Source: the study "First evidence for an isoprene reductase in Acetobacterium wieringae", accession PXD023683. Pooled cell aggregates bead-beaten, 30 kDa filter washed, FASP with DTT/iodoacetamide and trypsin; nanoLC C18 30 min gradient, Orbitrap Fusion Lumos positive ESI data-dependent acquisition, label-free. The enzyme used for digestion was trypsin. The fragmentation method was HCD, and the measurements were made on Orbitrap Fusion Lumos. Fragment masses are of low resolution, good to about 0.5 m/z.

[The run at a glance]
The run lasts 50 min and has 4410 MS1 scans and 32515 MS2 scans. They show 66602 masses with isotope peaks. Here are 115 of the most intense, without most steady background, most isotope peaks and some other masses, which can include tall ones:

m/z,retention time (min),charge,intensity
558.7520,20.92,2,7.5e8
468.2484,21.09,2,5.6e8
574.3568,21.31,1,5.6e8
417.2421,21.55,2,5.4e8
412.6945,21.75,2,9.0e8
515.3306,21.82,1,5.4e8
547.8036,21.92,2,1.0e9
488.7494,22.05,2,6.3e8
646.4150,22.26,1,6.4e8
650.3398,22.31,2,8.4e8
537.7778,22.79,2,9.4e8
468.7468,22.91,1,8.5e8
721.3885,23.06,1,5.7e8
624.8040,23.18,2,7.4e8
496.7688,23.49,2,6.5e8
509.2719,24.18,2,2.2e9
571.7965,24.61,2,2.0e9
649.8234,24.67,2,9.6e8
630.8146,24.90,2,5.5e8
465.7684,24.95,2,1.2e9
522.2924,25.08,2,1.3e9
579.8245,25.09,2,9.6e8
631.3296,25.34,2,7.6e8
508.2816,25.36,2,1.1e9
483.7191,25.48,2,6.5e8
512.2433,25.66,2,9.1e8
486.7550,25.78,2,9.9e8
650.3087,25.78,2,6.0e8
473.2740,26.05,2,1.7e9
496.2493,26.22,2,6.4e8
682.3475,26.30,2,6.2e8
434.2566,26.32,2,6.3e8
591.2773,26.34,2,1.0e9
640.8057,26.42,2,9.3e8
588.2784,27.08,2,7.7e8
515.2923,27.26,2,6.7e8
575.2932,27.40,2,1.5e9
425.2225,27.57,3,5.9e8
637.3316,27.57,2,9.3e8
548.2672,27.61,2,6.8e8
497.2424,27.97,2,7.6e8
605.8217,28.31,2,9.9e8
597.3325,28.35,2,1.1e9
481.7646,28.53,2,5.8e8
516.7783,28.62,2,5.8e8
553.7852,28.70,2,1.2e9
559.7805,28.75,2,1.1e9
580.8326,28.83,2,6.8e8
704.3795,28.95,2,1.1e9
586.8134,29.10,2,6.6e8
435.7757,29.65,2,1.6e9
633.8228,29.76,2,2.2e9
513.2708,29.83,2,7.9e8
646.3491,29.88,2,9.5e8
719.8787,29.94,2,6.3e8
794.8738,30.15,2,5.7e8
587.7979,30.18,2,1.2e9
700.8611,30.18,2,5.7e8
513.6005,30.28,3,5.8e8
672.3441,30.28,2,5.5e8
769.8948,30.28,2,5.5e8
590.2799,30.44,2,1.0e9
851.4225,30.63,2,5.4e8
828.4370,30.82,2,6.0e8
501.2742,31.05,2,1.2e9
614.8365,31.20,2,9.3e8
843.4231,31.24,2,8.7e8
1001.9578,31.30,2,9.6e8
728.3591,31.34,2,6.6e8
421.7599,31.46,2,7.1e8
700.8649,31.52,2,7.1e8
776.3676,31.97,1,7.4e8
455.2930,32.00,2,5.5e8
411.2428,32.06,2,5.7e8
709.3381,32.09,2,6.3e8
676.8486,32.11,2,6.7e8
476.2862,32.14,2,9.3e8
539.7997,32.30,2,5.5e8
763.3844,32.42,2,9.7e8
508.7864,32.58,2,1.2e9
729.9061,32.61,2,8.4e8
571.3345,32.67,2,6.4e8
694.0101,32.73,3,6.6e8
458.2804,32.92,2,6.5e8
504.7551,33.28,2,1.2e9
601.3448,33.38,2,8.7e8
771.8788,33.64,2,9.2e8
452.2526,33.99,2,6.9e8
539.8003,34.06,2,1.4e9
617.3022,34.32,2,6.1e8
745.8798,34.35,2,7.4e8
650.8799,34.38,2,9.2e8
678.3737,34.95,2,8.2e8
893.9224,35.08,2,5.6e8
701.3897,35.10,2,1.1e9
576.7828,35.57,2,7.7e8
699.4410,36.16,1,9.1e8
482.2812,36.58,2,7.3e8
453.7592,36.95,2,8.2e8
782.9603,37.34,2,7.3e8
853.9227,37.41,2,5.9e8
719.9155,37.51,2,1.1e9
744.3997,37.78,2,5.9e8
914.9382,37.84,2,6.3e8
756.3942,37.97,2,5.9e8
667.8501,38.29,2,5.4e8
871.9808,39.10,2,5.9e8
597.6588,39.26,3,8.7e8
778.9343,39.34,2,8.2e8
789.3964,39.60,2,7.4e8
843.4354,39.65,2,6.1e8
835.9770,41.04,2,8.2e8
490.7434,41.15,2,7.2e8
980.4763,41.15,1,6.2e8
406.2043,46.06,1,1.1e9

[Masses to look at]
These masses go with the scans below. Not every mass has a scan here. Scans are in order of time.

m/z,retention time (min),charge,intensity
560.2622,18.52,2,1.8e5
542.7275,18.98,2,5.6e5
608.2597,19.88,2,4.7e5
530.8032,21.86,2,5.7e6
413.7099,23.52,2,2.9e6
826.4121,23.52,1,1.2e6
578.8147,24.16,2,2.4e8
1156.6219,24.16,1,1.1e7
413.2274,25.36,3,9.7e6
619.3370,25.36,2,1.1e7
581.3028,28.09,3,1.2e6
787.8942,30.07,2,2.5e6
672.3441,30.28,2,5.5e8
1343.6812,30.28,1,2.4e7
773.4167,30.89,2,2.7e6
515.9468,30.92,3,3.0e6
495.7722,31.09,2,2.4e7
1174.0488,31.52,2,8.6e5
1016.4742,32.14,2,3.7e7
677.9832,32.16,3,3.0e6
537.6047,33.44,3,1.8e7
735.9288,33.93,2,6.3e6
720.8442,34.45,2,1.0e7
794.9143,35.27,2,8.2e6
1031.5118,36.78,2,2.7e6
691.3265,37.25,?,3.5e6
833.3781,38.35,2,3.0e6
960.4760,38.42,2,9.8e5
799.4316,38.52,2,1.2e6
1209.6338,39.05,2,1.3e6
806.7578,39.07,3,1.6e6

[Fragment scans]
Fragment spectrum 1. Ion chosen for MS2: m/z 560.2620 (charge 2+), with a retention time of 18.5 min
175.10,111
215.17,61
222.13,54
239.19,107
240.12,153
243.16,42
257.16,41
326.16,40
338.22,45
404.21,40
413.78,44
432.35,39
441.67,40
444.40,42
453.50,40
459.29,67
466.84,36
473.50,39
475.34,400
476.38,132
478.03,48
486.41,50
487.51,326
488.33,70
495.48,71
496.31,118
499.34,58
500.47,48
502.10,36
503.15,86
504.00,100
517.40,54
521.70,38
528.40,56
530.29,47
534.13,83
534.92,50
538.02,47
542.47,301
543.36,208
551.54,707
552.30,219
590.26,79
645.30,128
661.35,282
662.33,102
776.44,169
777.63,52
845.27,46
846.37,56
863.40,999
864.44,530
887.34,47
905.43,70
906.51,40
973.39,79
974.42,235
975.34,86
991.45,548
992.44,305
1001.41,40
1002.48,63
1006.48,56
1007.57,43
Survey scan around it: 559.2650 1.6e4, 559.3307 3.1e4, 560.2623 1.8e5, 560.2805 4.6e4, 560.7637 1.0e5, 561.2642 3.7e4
Suggested sequence: KQSDADHYR (confidence 0.99)
Fragment assignments: y7 (863.40) | precursor-H2O(2+) (551.54) | y8 (991.45) | y7+i (864.44) | y3 (475.34) | y8+i (992.44) | y5 (661.35) | y8-NH3 (974.42) | y6 (776.44) | b2-NH3 (240.12) | y3+i (476.38) | b6 (645.30) | y8(2+) (496.31) | y1 (175.10) | b2-H2O (239.19) | y5+i (662.33) | y8-NH3+i (975.34) | y4 (590.26) | y8-H2O (973.39) | b4 (459.29) | y7-NH3 (846.37) | y6+i (777.63) | b5 (530.29) | y2 (338.22) | b2 (257.16) | b3-H2O (326.16) | y7(2+) (432.35)

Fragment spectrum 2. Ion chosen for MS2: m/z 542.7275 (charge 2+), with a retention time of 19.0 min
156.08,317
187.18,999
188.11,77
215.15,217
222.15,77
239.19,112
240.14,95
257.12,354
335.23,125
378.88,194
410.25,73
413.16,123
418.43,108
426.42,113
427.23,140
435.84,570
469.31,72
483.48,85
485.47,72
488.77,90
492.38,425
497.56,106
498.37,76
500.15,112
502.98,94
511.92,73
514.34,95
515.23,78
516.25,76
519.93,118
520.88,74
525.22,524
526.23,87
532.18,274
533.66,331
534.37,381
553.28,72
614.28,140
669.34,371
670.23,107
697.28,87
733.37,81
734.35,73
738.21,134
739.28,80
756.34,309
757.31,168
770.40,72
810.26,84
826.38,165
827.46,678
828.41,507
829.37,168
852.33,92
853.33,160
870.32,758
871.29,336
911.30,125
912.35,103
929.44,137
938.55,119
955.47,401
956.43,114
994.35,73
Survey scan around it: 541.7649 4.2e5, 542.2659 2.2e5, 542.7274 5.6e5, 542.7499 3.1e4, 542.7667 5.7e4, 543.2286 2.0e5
Suggested sequence: TLNSHC(+57.02)DTH (confidence 0.99)
Fragment assignments: a2 (187.18) | y7 (870.32) | y7(2+) (435.84) | y8(2+) (492.38) | y5 (669.34) | y2 (257.12) | y7+i (871.29) | precursor-H2O(2+) (533.66) | y1 (156.08) | y6 (756.34) | y4 (532.18) | b2 (215.15) | y6(2+) (378.88) | y6+i (757.31) | y7-NH3 (853.33) | b8 (929.44) | b8-H2O (911.30) | y5(2+) (335.23) | y2-H2O (239.19) | y5+i (670.23) | y7-H2O (852.33) | b7-H2O (810.26) | b5 (553.28)

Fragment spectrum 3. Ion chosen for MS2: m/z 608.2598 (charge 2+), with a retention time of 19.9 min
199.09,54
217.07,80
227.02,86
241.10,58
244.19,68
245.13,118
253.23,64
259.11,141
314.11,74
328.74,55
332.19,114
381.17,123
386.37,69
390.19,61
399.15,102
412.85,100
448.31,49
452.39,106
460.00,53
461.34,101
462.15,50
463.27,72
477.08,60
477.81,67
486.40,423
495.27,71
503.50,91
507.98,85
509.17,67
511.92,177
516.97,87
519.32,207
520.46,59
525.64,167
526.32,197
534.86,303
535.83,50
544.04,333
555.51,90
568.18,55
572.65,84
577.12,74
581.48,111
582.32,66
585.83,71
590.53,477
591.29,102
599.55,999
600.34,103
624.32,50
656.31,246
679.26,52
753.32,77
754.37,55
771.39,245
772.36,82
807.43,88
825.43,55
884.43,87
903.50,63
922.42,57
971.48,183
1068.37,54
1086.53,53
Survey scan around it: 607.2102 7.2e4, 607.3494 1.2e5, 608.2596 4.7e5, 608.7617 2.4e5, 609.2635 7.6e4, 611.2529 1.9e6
Suggested sequence: EDSLDHKNEE (confidence 0.99)
Fragment assignments: precursor-H2O(2+) (599.55) | y8(2+) (486.40) | y9(2+) (544.04) | b9(2+) or y9-H2O(2+) (534.86) | y5 (656.31) | y6 (771.39) | y4 (519.32) | y8 (971.48) | y2-H2O (259.11) | b2 (245.13) | b3 (332.19) | b7-H2O (807.43) | y7 (884.43) | b2-H2O (227.02) | y6+i (772.36) | a2 (217.07) | y6-H2O (753.32) | b3-H2O (314.11) | y6(2+) (386.37) | y4+i (520.46) | b8-NH3 (922.42) | b7 (825.43) | y5(2+) (328.74) | y9 (1086.53) | b6-H2O (679.26)

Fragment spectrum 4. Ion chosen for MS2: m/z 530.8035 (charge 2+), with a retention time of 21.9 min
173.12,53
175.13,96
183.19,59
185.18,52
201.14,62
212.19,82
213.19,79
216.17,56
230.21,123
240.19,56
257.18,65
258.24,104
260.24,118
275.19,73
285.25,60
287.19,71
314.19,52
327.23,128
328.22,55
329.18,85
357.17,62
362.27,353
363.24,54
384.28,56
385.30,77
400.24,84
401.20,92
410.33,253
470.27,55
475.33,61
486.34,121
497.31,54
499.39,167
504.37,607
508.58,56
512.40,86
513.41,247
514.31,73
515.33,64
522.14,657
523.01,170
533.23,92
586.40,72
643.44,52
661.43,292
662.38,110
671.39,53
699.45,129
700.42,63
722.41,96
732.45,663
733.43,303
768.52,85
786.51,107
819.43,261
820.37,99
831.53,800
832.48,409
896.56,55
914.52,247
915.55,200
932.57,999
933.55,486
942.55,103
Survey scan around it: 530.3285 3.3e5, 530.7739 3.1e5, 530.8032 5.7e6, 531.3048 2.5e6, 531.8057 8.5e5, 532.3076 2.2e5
Suggested sequence: KTVAEGISQK (confidence 0.99)
Fragment assignments: y9 (932.57) | y8 (831.53) | y7 (732.45) | precursor-H2O(2+) (522.14) | y9+i (933.55) | y8+i (832.48) | y3 (362.27) | y7+i (733.43) | y6 (661.43) | b9 (914.52) | b7 (699.45) | b2 (230.21) | y6+i (662.38) | b8 (786.51) | y2-NH3 (258.24) | b5-NH3 (512.40) | b3 (329.18) | b8-H2O (768.52) | b4 (400.24) | b2-H2O (212.19) | y2 (275.19) | b6 (586.40) | y2-H2O (257.18) | b7+i (700.42) | y4 (475.33) | b9-H2O (896.56) | y3+i (363.24) | y6-H2O (643.44)

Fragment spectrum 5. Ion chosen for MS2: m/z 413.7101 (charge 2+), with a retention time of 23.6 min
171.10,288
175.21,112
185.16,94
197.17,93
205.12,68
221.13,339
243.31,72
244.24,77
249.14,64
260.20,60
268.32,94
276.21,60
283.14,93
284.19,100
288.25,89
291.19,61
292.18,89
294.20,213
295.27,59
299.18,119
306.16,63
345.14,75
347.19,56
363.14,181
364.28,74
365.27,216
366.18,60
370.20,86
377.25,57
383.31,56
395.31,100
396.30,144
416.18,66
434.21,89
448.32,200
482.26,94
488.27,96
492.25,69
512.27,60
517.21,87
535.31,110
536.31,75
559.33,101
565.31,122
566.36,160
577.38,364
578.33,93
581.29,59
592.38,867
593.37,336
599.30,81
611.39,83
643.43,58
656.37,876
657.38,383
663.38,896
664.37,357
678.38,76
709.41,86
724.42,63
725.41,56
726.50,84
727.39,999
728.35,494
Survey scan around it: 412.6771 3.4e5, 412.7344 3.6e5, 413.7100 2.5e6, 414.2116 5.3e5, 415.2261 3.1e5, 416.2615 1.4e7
Suggested sequence: VAGSM(+15.99)AFK (confidence 0.95)
Fragment assignments: y7 (727.39) | y6 (656.37) | y7+i (728.35) | y6+i (657.38) | b2 (171.10) | y3 (365.27) | y2 (294.20) | a5 (434.21) | y7-H2O (709.41) | y5 (599.30) | y4 (512.27) | y2-H2O (276.21) | y3+i (366.18) | y5-H2O (581.29) | y3-H2O (347.19)

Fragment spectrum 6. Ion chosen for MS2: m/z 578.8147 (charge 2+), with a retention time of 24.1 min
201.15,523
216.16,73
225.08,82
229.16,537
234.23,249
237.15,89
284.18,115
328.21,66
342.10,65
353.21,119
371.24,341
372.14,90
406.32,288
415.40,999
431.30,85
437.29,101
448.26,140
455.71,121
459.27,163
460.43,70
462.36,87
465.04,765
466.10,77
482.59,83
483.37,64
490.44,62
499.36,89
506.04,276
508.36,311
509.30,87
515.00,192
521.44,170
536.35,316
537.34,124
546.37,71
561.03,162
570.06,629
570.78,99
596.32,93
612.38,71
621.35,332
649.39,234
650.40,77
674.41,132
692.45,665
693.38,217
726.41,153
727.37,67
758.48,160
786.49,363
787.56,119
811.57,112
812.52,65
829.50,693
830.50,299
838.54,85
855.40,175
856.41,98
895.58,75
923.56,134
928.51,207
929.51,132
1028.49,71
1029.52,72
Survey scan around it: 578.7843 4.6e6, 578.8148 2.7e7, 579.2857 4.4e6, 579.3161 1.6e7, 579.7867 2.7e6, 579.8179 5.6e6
Suggested sequence: DIVHALHHSK (confidence 0.99)
Fragment assignments: y7(2+) (415.40) | y8(2+) (465.04) | y7 (829.50) | y6 (692.45) | precursor-H2O(2+) (570.06) | b2 (229.16) | a2 (201.15) | b7 (786.49) | y3 (371.24) | y5 (621.35) | b5 (536.35) | y4 (508.36) | y7+i (830.50) | y2 (234.23) | b6 (649.39) | y6+i (693.38) | y8 (928.51) | y9(2+) (521.44) | a7 (758.48) | b8 (923.56) | y6-H2O (674.41) | y8+i (929.51) | b5+i (537.34) | b7+i (787.56) | y3-H2O (353.21) | a4 (437.29) | y3+i (372.14) | y4+i (509.30) | b6+i (650.40) | a8 (895.58) | y2-H2O (216.16) | b3 (328.21) | y4-H2O (490.44)

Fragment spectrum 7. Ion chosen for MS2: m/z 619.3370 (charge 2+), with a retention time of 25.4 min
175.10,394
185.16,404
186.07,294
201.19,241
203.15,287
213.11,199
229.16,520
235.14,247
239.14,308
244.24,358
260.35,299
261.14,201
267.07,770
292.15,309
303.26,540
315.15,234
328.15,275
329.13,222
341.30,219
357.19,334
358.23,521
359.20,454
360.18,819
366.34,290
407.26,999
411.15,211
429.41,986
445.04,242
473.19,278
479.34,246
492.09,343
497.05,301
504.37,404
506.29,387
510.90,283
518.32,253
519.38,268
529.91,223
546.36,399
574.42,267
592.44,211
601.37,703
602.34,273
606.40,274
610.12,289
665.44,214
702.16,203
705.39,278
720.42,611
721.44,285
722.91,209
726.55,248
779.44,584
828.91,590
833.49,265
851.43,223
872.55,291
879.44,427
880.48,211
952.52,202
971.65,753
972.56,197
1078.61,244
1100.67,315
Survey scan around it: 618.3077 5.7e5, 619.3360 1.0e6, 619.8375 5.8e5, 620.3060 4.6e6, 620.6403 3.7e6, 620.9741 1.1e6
Suggested sequence: HEVLLQHYAK (confidence 0.99)
Fragment assignments: b7(2+) (429.41) | b2 (267.07) | y8 (971.65) | b6 (720.42) | b9(2+) (546.36) | y9 (1100.67) | a2 (239.14) | y7 (872.55) | b3 (366.34) | b6+i (721.44) | b8(2+) (510.90) | b5-H2O (574.42) | y4 (518.32) | b4 (479.34) | y2-NH3 (201.19) | b5 (592.44) | y8+i (972.56)

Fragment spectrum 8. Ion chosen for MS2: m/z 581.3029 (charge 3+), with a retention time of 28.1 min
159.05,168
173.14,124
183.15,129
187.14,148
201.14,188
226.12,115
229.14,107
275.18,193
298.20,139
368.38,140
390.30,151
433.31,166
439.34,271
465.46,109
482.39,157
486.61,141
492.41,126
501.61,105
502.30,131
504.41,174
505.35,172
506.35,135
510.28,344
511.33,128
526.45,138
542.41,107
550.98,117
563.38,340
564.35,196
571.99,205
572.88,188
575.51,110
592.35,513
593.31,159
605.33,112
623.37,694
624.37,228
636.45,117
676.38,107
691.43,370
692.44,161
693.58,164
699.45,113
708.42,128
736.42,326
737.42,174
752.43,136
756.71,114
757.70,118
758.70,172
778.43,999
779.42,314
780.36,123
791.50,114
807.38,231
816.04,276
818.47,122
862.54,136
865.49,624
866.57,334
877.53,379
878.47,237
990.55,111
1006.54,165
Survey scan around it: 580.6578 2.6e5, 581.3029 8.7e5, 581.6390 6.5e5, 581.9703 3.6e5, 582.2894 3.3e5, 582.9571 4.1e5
Suggested sequence: TEHAALIEVSVSDDKK (confidence 0.99)
Fragment assignments: y7 (778.43) | b6 (623.37) | b8 (865.49) | y5 (592.35) | y8 (877.53) | y6 (691.43) | b5 (510.28) | b8+i (866.57) | b7 (736.42) | y7+i (779.42) | b4 or y8(2+) (439.34) | y8+i (878.47) | b6+i (624.37) | y2 (275.18) | b7+i (737.42) | y4 (505.35) | b8(2+) (433.31) | y9 (1006.54) | y6+i (692.44) | y5+i (593.31) | y3 (390.30) | b10(2+) (526.45) | a7 (708.42) | b5+i (511.33) | y14(2+) (756.71) | b6-H2O (605.33)

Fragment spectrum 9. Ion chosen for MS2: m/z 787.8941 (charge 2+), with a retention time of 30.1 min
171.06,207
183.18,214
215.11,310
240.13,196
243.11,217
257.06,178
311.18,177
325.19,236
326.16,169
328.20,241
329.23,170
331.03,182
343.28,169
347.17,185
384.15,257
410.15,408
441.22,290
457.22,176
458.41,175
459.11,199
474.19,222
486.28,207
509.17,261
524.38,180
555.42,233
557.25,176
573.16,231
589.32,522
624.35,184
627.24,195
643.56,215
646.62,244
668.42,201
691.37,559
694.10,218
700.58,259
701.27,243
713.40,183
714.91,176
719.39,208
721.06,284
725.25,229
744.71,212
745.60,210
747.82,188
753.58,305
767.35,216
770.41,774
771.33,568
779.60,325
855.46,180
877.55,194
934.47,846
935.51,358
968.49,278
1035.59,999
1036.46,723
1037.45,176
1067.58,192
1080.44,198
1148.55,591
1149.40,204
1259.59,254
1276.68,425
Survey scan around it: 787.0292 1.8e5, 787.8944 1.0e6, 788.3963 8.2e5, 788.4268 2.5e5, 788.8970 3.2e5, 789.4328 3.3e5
Suggested sequence: VAQQLTGWTNEEAK (confidence 0.99)
Fragment assignments: y9 (1035.59) | y8 (934.47) | y9+i (1036.46) | y10 (1148.55) | y6 (691.37) | y11 (1276.68) | b4-NH3 (410.15) | y8+i (935.51) | b9-NH3 (968.49) | y11-NH3 (1259.59) | b2 (171.06) | y10+i (1149.40) | y7 (877.55) | y3 (347.17) | b6-NH3 (624.35)

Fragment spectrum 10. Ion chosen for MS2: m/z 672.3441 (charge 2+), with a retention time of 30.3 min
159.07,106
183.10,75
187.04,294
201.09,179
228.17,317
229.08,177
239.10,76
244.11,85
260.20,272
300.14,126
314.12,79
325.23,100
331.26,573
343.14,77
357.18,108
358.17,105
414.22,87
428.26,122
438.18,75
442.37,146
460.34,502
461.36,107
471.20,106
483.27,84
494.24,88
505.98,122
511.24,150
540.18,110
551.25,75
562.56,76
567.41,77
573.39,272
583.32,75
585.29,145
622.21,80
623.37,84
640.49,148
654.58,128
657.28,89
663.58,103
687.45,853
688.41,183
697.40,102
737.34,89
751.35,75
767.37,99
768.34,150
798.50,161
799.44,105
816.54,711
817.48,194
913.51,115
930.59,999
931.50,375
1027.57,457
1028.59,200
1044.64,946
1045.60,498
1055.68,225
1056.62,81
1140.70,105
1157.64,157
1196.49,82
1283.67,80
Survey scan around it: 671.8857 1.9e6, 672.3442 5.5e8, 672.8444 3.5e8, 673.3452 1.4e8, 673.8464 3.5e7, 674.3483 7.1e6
Suggested sequence: ADLNNENLEALK (confidence 0.99)
Fragment assignments: y8 (930.59) | y9 (1044.64) | y6 (687.45) | y7 (816.54) | y3 (331.26) | y4 (460.34) | y9+i (1045.60) | y9-NH3 (1027.57) | y8+i (931.50) | b2 (187.04) | y2 (260.20) | y5 (573.39) | y9-NH3+i (1028.59) | y7+i (817.48) | y6+i (688.41) | y7-H2O (798.50) | y10 (1157.64) | b5-NH3 (511.24) | y4-H2O (442.37) | b3 (300.14) | y8-NH3 (913.51) | y4+i (461.36) | a2 (159.07) | precursor-H2O(2+) (663.58) | b6 (657.28) | b4 (414.22) | y3-NH3 (314.12)

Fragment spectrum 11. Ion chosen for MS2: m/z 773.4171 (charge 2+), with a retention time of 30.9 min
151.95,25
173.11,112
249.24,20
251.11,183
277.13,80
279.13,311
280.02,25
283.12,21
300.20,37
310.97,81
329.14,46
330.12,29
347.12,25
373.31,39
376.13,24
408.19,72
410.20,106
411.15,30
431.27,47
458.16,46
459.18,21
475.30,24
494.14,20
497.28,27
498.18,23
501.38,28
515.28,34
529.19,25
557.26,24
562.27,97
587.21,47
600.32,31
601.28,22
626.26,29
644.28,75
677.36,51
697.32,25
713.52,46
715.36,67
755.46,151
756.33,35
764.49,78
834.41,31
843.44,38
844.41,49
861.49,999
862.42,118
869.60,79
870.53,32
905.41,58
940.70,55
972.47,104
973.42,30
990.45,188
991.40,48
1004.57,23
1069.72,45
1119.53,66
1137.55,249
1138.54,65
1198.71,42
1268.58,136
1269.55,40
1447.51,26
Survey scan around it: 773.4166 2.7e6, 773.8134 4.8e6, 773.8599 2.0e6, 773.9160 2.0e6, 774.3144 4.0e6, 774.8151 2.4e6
Suggested sequence: EAFEEAGVLVKPTR (confidence 0.90)
Fragment assignments: a2 (173.11) | y8 (869.60) | precursor-H2O(2+) (764.49) | y9 (940.70) | b6 (677.36) | y6 (713.52) | y10 (1069.72) | y11 (1198.71) | y3 (373.31) | y8+i (870.53) | y5 (600.32) | y4 (501.38)

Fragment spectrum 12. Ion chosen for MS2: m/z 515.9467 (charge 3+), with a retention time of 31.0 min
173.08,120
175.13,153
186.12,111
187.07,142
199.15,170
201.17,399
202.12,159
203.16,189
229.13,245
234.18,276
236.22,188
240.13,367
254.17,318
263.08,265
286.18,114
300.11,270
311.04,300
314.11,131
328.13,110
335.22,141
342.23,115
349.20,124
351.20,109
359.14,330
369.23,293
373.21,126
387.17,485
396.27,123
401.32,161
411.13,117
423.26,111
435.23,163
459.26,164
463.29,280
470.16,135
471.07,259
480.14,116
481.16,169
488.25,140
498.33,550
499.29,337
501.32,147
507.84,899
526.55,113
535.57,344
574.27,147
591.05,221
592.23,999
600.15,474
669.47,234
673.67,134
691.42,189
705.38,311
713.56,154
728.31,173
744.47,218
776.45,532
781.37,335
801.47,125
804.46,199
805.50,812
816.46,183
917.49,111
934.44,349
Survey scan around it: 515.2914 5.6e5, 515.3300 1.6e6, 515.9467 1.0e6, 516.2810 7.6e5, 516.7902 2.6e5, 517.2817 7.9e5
The same neutral mass as scan 11, in a different charge state and at about the same time. Shared peaks include that scan's y3, y4 and y6.
Suggested sequence: EAFEEAGVLVKPTR (confidence 0.99)
Fragment assignments: y11(2+) or y5 (600.15) | b2 (201.17) | y10(2+) (535.57) | y9(2+) (471.07) | b4-H2O (459.26) | y8(2+) (435.23) | y6 (713.56) | y1 (175.13) | y4 (501.32) | y12(2+) (673.67) | y3 (373.21) | a2 (173.08)

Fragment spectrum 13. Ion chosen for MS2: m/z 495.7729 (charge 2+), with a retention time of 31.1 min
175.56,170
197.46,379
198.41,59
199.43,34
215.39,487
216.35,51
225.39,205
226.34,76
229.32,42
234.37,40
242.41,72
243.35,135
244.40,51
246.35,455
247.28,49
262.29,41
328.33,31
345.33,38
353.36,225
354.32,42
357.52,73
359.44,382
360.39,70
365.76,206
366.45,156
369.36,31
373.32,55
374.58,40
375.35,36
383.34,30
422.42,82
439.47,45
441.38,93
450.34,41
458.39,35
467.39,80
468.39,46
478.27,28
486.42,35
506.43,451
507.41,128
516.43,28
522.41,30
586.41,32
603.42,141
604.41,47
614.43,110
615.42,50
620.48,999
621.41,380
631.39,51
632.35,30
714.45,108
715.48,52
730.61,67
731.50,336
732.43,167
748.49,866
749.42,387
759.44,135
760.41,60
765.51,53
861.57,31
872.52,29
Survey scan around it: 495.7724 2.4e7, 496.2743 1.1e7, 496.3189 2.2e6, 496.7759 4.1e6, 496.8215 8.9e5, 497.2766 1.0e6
Suggested sequence: ELQNFIAR (confidence 0.98)
Fragment assignments: y5 (620.48) | y6 (748.49) | a2 (215.39) | y2 (246.35) | y4 (506.43) | y6+i (749.42) | y3 (359.44) | y5+i (621.41) | b3-H2O (353.36) | b2-H2O (225.39) | y5-NH3 (603.42) | b2 (243.35) | y4+i (507.41) | b5-H2O (614.43) | b4-H2O (467.39) | y3+i (360.39) | y6-H2O (730.61) | y5-NH3+i (604.41) | y2-NH3 (229.32) | y7 (861.57)

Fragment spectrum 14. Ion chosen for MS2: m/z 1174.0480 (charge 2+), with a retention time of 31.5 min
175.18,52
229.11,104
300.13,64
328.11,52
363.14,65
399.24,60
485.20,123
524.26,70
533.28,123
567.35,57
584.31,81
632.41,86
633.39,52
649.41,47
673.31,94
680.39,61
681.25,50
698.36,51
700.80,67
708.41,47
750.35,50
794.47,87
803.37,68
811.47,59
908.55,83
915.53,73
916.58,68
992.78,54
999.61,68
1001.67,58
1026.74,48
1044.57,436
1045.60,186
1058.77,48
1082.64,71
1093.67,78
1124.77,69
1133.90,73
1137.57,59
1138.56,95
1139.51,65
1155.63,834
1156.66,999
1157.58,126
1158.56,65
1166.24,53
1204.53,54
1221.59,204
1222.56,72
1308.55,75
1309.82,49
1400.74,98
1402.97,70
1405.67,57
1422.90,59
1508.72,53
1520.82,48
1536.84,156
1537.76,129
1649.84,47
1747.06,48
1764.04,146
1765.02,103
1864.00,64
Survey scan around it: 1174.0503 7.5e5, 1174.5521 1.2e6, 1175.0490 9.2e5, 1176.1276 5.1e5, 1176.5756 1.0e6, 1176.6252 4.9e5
Suggested sequence: NNANAVNLNNSPSENNFGLTDK (confidence 0.99)
Fragment assignments: y11 (1221.59) | y14 (1536.84) | y14+i (1537.76) | y5 (533.28) | b5 (485.20) | b2 (229.11) | y7 (794.47) | y8 (908.55) | b6 (584.31) | y12 (1308.55) | y11+i (1222.56) | y3 (363.14) | b3 (300.13) | b8 (811.47) | y13-NH3 (1405.67) | b6-NH3 (567.35) | y11-NH3 (1204.53) | b7 (698.36)

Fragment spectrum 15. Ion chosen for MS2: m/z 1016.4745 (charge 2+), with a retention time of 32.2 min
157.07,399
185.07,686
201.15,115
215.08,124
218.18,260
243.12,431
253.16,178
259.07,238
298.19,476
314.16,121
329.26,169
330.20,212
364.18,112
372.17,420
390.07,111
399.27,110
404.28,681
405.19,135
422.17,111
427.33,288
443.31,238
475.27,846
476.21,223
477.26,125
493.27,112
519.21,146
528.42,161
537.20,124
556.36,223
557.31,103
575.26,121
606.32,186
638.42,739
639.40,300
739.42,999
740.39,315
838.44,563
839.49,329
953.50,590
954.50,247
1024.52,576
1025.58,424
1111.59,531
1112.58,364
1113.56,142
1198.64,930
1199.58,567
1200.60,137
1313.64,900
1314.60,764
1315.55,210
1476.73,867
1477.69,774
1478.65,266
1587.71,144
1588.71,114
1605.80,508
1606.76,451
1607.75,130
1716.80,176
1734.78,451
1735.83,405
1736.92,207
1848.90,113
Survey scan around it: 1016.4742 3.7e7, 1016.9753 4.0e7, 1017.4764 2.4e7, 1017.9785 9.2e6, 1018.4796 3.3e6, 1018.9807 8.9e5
Suggested sequence: ALIEEYDSSADVTYAGEAK (confidence 0.99)
Fragment assignments: y7 (739.42) | y12 (1198.64) | y13 (1313.64) | y14 (1476.73) | y5 (475.27) | y14+i (1477.69) | y13+i (1314.60) | y6 (638.42) | b2 (185.07) | y4 (404.28) | y9 (953.50) | y10 (1024.52) | y12+i (1199.58) | y8 (838.44) | y11 (1111.59) | y15 (1605.80) | b3 (298.19) | y16 (1734.78) | y15+i (1606.76) | y10+i (1025.58) | y16+i (1735.83) | a2 (157.07) | y11+i (1112.58) | y8+i (839.49) | y7+i (740.39) | y6+i (639.40) | b4 (427.33) | y2 (218.18) | y9+i (954.50) | b5 (556.36) | y5+i (476.21) | y3-NH3 (330.20) | y16-H2O (1716.80) | y3-H2O (329.26) | a5 (528.42) | y15-H2O (1587.71) | y4+i (405.19) | y2-NH3 (201.15) | a4 (399.27) | b5+i (557.31)

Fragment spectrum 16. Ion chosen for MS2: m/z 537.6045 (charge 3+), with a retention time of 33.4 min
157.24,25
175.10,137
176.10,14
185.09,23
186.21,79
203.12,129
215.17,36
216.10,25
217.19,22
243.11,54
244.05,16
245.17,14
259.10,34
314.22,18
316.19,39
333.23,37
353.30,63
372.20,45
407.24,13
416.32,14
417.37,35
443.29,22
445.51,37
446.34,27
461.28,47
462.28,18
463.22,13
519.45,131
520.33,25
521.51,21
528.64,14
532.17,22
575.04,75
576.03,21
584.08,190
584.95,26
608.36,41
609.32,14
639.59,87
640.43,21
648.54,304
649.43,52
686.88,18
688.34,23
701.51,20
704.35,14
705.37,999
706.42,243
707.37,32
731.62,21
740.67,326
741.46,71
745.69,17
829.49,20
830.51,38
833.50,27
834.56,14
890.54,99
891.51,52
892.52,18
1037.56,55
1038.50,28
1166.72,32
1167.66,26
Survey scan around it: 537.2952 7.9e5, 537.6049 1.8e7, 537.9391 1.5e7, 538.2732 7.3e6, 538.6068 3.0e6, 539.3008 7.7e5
Suggested sequence: MALEEFGKPFGTQR (confidence 0.99)
Fragment assignments: y6 (705.37) | y13(2+) (740.67) | y11(2+) (648.54) | y6+i (706.42) | y10(2+) (584.08) | y1 or a2 (175.10) | y9(2+) (519.45) | b2 (203.12) | y8 (890.54) | y11-H2O(2+) (639.59) | y6(2+) (353.30) | y9 (1037.56) | y8+i (891.51) | y4 (461.28) | y5 (608.36) | b3 (316.19) | y10 (1166.72) | y9+i (1038.50) | y7 (833.50) | y10+i (1167.66) | y6-NH3 (688.34) | b2-H2O (185.09) | y4-H2O (443.29) | y4+i (462.28) | y5+i (609.32) | y7+i (834.56)

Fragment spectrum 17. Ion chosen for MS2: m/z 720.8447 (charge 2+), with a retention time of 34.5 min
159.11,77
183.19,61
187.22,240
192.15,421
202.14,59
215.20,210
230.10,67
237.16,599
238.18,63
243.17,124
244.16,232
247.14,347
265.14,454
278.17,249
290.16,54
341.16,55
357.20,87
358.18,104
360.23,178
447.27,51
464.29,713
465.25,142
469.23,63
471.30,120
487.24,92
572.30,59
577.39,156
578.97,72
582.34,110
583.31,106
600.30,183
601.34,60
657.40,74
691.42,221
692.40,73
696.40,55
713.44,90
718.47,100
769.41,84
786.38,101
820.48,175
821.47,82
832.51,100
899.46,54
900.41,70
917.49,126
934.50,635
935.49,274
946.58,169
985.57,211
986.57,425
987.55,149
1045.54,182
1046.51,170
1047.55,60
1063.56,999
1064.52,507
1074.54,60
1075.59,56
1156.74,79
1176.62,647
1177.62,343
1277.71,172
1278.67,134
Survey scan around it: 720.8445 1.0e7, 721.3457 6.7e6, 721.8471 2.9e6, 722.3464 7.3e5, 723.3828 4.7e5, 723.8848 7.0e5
Suggested sequence: YTIENENIWMK (confidence 0.99)
Fragment assignments: y8 (1063.56) | y3 (464.29) | y9 (1176.62) | y7 (934.50) | a2 (237.16) | y8+i (1064.52) | b2 (265.14) | b2-H2O (247.14) | y9+i (1177.62) | y7+i (935.49) | y2 (278.17) | y5 (691.42) | y8-H2O (1045.54) | b3-H2O (360.23) | y6 (820.48) | y10 (1277.71) | y4 (577.39) | y3+i (465.25) | y10+i (1278.67) | y7-NH3 (917.49) | y6+i (821.47) | imm W (159.11) | y5+i (692.40) | y3-NH3 (447.27)

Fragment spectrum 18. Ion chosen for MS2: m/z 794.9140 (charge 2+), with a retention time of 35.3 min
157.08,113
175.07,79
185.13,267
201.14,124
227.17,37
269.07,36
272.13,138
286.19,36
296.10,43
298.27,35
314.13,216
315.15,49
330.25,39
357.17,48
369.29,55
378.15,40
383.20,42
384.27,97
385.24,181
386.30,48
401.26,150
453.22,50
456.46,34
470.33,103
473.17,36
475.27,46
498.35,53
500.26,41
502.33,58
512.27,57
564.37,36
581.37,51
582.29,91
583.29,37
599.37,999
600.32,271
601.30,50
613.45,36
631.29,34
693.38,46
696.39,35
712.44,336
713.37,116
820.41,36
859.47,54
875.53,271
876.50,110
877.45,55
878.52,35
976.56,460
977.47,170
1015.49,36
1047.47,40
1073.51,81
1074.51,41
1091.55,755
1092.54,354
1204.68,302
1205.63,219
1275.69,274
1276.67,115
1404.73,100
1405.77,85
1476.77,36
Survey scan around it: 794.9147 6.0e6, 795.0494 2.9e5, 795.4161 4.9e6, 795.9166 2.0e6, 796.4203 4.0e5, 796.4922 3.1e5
Suggested sequence: LAEALDTYIPTPER (confidence 0.99)
Fragment assignments: y5 (599.37) | y9 (1091.55) | y8 (976.56) | y9+i (1092.54) | y6 (712.44) | y10 (1204.68) | y11 (1275.69) | y7 (875.53) | y5+i (600.32) | b2 (185.13) | y10+i (1205.63) | b3 (314.13) | b4 (385.24) | y8+i (977.47) | y3 (401.26) | y6+i (713.37) | y11+i (1276.67) | a2 or y1-H2O (157.08) | y7+i (876.50) | a5 (470.33) | y12 (1404.73) | y3-NH3 (384.27) | y5-NH3 (582.29) | y12+i (1405.77) | y9-H2O (1073.51) | y1 (175.07) | y4 (502.33) | b8 (877.45) | b8-H2O (859.47) | b5 (498.35) | y5-H2O (581.37) | a4 (357.17) | b4+i (386.30) | b3-H2O (296.10) | y3-H2O (383.20) | y5-NH3+i (583.29) | b6 (613.45) | b7-H2O (696.39) | b8+i (878.52)

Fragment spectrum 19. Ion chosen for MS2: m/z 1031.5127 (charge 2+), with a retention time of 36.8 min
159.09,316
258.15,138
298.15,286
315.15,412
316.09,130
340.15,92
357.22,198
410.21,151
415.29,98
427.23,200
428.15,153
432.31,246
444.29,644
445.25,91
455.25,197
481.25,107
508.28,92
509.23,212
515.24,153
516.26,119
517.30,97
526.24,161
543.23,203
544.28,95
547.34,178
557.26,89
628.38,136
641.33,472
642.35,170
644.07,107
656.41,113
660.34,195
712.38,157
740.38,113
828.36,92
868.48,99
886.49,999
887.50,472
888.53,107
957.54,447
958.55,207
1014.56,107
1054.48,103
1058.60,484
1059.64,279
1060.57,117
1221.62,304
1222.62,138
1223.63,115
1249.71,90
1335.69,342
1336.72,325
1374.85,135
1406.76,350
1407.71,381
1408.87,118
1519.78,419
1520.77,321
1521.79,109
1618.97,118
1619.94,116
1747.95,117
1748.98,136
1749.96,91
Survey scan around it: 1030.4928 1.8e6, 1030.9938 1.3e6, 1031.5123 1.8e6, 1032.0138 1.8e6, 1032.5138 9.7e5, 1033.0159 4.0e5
Suggested sequence: WQEVLANYTAPELDADVK (confidence 0.99)
Fragment assignments: y8 (886.49) | b3 (444.29) | y10 (1058.60) | y8+i (887.50) | y9 (957.54) | y14 (1519.78) | b2 (315.15) | y13+i (1407.71) | y13 (1406.76) | y12 (1335.69) | y12+i (1336.72) | y14+i (1520.77) | y11 (1221.62) | b2-NH3 (298.15) | y10+i (1059.64) | y4 (432.31) | y9+i (958.55) | b4 (543.23) | b3-NH3 (427.23) | y6 (660.34) | y5 (547.34) | b4-NH3 (526.24) | a4 (515.24) | y11+i (1222.62) | a5 (628.38) | y16+i (1748.98) | y15 (1618.97) | y16 (1747.95) | y15+i (1619.94) | b5 (656.41) | y8-H2O (868.48) | y4-NH3 (415.29) | b4+i (544.28) | b3+i (445.25)

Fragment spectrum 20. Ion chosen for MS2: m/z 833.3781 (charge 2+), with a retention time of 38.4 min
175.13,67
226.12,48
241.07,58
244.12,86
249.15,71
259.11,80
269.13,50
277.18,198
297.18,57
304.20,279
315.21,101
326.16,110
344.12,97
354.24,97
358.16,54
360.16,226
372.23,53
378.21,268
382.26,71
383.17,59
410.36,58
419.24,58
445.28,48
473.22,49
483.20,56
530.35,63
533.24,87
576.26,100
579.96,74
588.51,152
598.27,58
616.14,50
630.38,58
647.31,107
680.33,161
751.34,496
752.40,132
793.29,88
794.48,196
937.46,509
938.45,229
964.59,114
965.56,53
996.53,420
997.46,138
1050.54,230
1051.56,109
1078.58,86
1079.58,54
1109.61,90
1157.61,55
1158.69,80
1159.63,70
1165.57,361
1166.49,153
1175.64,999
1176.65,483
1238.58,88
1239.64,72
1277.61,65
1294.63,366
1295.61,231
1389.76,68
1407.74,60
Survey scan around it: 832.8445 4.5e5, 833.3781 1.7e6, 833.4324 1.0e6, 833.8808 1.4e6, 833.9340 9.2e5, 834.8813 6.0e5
Suggested sequence: GGGSIEDLWAFNDER (confidence 0.99)
Fragment assignments: y7 (937.46) | y6 (751.34) | y10 (1294.63) | y9 (1165.57) | y2 (304.20) | y10+i (1295.61) | y8 (1050.54) | y7+i (938.45) | y5 (680.33) | y9+i (1166.49) | y6+i (752.40) | y8+i (1051.56) | b5-H2O (354.24) | y4 (533.24) | b4 (259.11) | y11-H2O (1389.76) | y1 (175.13) | y10-NH3 (1277.61) | y11 (1407.74) | b7-H2O (598.27) | y3 (419.24) | b4-H2O (241.07) | b6-H2O (483.20) | b5 (372.23) | b7 (616.14) | a6 (473.22)

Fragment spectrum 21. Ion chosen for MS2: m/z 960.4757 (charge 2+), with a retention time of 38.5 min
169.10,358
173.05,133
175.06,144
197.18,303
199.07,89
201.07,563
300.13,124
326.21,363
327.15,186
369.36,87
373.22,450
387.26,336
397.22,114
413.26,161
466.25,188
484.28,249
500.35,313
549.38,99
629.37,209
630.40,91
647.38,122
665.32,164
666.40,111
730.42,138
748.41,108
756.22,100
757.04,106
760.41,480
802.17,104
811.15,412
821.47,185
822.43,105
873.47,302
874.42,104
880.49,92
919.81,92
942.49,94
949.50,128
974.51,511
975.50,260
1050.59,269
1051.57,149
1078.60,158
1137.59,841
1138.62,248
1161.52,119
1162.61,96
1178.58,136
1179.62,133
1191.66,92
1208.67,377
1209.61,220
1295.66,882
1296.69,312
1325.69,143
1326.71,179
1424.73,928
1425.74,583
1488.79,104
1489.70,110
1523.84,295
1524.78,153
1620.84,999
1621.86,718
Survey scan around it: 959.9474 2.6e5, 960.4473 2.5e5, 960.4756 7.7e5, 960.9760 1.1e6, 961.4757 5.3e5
Suggested sequence: AEVPVESAYTIMELPDR (confidence 0.99)
Fragment assignments: y14 (1620.84) | y12 (1424.73) | y11 (1295.66) | y9 (1137.59) | y14+i (1621.86) | y12+i (1425.74) | b2 (201.07) | y8 (974.51) | y6 (760.41) | y14(2+) (811.15) | y10 (1208.67) | y3 (387.26) | y4 (500.35) | y11+i (1296.69) | y7 (873.47) | y13 (1523.84) | y8+i (975.50) | y9+i (1138.62) | y10+i (1209.61) | y5 (629.37) | y13+i (1524.78) | y1 (175.06) | a2 (173.05) | b3 (300.13) | b4 (397.22) | y7+i (874.42) | y10-NH3 (1191.66) | y5+i (630.40)

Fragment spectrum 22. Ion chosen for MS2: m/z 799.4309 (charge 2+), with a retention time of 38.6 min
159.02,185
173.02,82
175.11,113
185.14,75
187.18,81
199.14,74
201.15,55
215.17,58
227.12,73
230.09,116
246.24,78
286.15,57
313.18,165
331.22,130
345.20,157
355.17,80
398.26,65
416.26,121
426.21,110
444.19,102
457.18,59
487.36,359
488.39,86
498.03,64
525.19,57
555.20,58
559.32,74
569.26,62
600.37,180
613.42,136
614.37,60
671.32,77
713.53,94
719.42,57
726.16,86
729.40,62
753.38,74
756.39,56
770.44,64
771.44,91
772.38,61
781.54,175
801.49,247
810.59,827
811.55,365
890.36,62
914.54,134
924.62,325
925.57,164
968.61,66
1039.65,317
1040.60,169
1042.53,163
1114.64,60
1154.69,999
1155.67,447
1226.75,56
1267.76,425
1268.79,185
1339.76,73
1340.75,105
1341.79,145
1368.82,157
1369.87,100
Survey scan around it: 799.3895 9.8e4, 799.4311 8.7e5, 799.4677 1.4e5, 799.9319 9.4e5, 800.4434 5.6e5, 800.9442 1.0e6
Suggested sequence: SAATLDDNPLIAAVAR (confidence 0.99)
Fragment assignments: y11 (1154.69) | y8 (810.59) | y11+i (1155.67) | y12 (1267.76) | y8+i (811.55) | y5 (487.36) | y9 (924.62) | y10 (1039.65) | b2 (159.02) | y12+i (1268.79) | y6 (600.37) | y10+i (1040.60) | b4-H2O (313.18) | y9+i (925.57) | y3 (345.20) | y13 (1368.82) | b4 (331.22) | y4 or a5 (416.26) | b3 (230.09) | y1 (175.11) | b5-H2O (426.21) | b5 (444.19) | y13+i (1369.87) | y7 (713.53) | b8-NH3 (771.44) | y5+i (488.39) | y2 (246.24) | b6 (559.32) | y4-H2O (398.26) | b8-H2O (770.44)

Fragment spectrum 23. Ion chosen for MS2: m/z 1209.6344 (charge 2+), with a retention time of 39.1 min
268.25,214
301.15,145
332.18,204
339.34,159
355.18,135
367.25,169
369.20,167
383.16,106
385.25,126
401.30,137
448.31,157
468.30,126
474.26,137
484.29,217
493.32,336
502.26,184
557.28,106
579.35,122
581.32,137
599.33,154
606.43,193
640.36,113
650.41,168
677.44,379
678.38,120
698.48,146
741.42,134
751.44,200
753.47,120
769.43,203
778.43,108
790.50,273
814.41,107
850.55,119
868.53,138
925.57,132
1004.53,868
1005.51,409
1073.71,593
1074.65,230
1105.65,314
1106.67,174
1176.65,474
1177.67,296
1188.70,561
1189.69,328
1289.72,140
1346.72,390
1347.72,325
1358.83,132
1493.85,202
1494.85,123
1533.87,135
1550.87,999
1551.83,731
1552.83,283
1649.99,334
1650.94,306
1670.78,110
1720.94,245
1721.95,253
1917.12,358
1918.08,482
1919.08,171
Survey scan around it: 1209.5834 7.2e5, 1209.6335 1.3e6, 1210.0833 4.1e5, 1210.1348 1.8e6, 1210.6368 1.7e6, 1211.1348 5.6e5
Suggested sequence: AVTETPVAVGFGIATPEQAMTISK (confidence 0.99)
Fragment assignments: y15 (1550.87) | y9 (1004.53) | y15+i (1551.83) | y19+i (1918.08) | y11 (1176.65) | y9+i (1005.51) | y13 (1346.72) | y19 (1917.12) | y16 (1649.99) | y13+i (1347.72) | y10 (1105.65) | y16+i (1650.94) | y11+i (1177.67) | y17+i (1721.95) | y17 (1720.94) | b5-H2O (484.29) | b8 (769.43) | y14 (1493.85) | b8-H2O (751.44) | b5 (502.26) | y10+i (1106.67) | y6 (650.41) | y4 (448.31) | b6 (599.33) | b7 (698.48) | y12 (1289.72) | b9 (868.53) | b6-H2O (581.32) | a5 (474.26) | b4 (401.30) | y15-NH3 (1533.87) | a8 (741.42) | b10 (925.57) | y14+i (1494.85) | y5 (579.35) | b9-H2O (850.55) | y7 (778.43) | b4-H2O (383.16)

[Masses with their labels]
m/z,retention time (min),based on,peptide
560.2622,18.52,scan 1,KQSDADHYR
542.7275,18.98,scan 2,TLNSHC(+57.02)DTH
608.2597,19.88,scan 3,EDSLDHKNEE
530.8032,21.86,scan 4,KTVAEGISQK
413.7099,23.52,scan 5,VAGSM(+15.99)AFK
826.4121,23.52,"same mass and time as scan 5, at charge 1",VAGSM(+15.99)AFK
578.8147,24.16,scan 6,DIVHALHHSK
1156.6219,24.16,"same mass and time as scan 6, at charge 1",DIVHALHHSK
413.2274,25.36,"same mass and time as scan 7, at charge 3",HEVLLQHYAK
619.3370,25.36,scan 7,HEVLLQHYAK
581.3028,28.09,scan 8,TEHAALIEVSVSDDKK
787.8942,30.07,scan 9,VAQQLTGWTNEEAK
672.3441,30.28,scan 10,ADLNNENLEALK
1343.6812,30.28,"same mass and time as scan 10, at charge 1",ADLNNENLEALK
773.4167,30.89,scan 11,EAFEEAGVLVKPTR
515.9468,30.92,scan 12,EAFEEAGVLVKPTR
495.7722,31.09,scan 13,ELQNFIAR
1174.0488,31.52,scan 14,NNANAVNLNNSPSENNFGLTDK
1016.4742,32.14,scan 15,ALIEEYDSSADVTYAGEAK
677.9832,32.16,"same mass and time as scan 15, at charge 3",ALIEEYDSSADVTYAGEAK
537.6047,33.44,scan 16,MALEEFGKPFGTQR
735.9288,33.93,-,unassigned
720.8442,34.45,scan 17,YTIENENIWMK
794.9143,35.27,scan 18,LAEALDTYIPTPER
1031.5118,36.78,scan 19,WQEVLANYTAPELDADVK
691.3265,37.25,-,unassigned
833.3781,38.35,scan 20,GGGSIEDLWAFNDER
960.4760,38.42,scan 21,AEVPVESAYTIMELPDR
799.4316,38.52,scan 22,SAATLDDNPLIAAVAR
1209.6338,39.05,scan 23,AVTETPVAVGFGIATPEQAMTISK
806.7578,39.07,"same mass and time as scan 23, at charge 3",AVTETPVAVGFGIATPEQAMTISK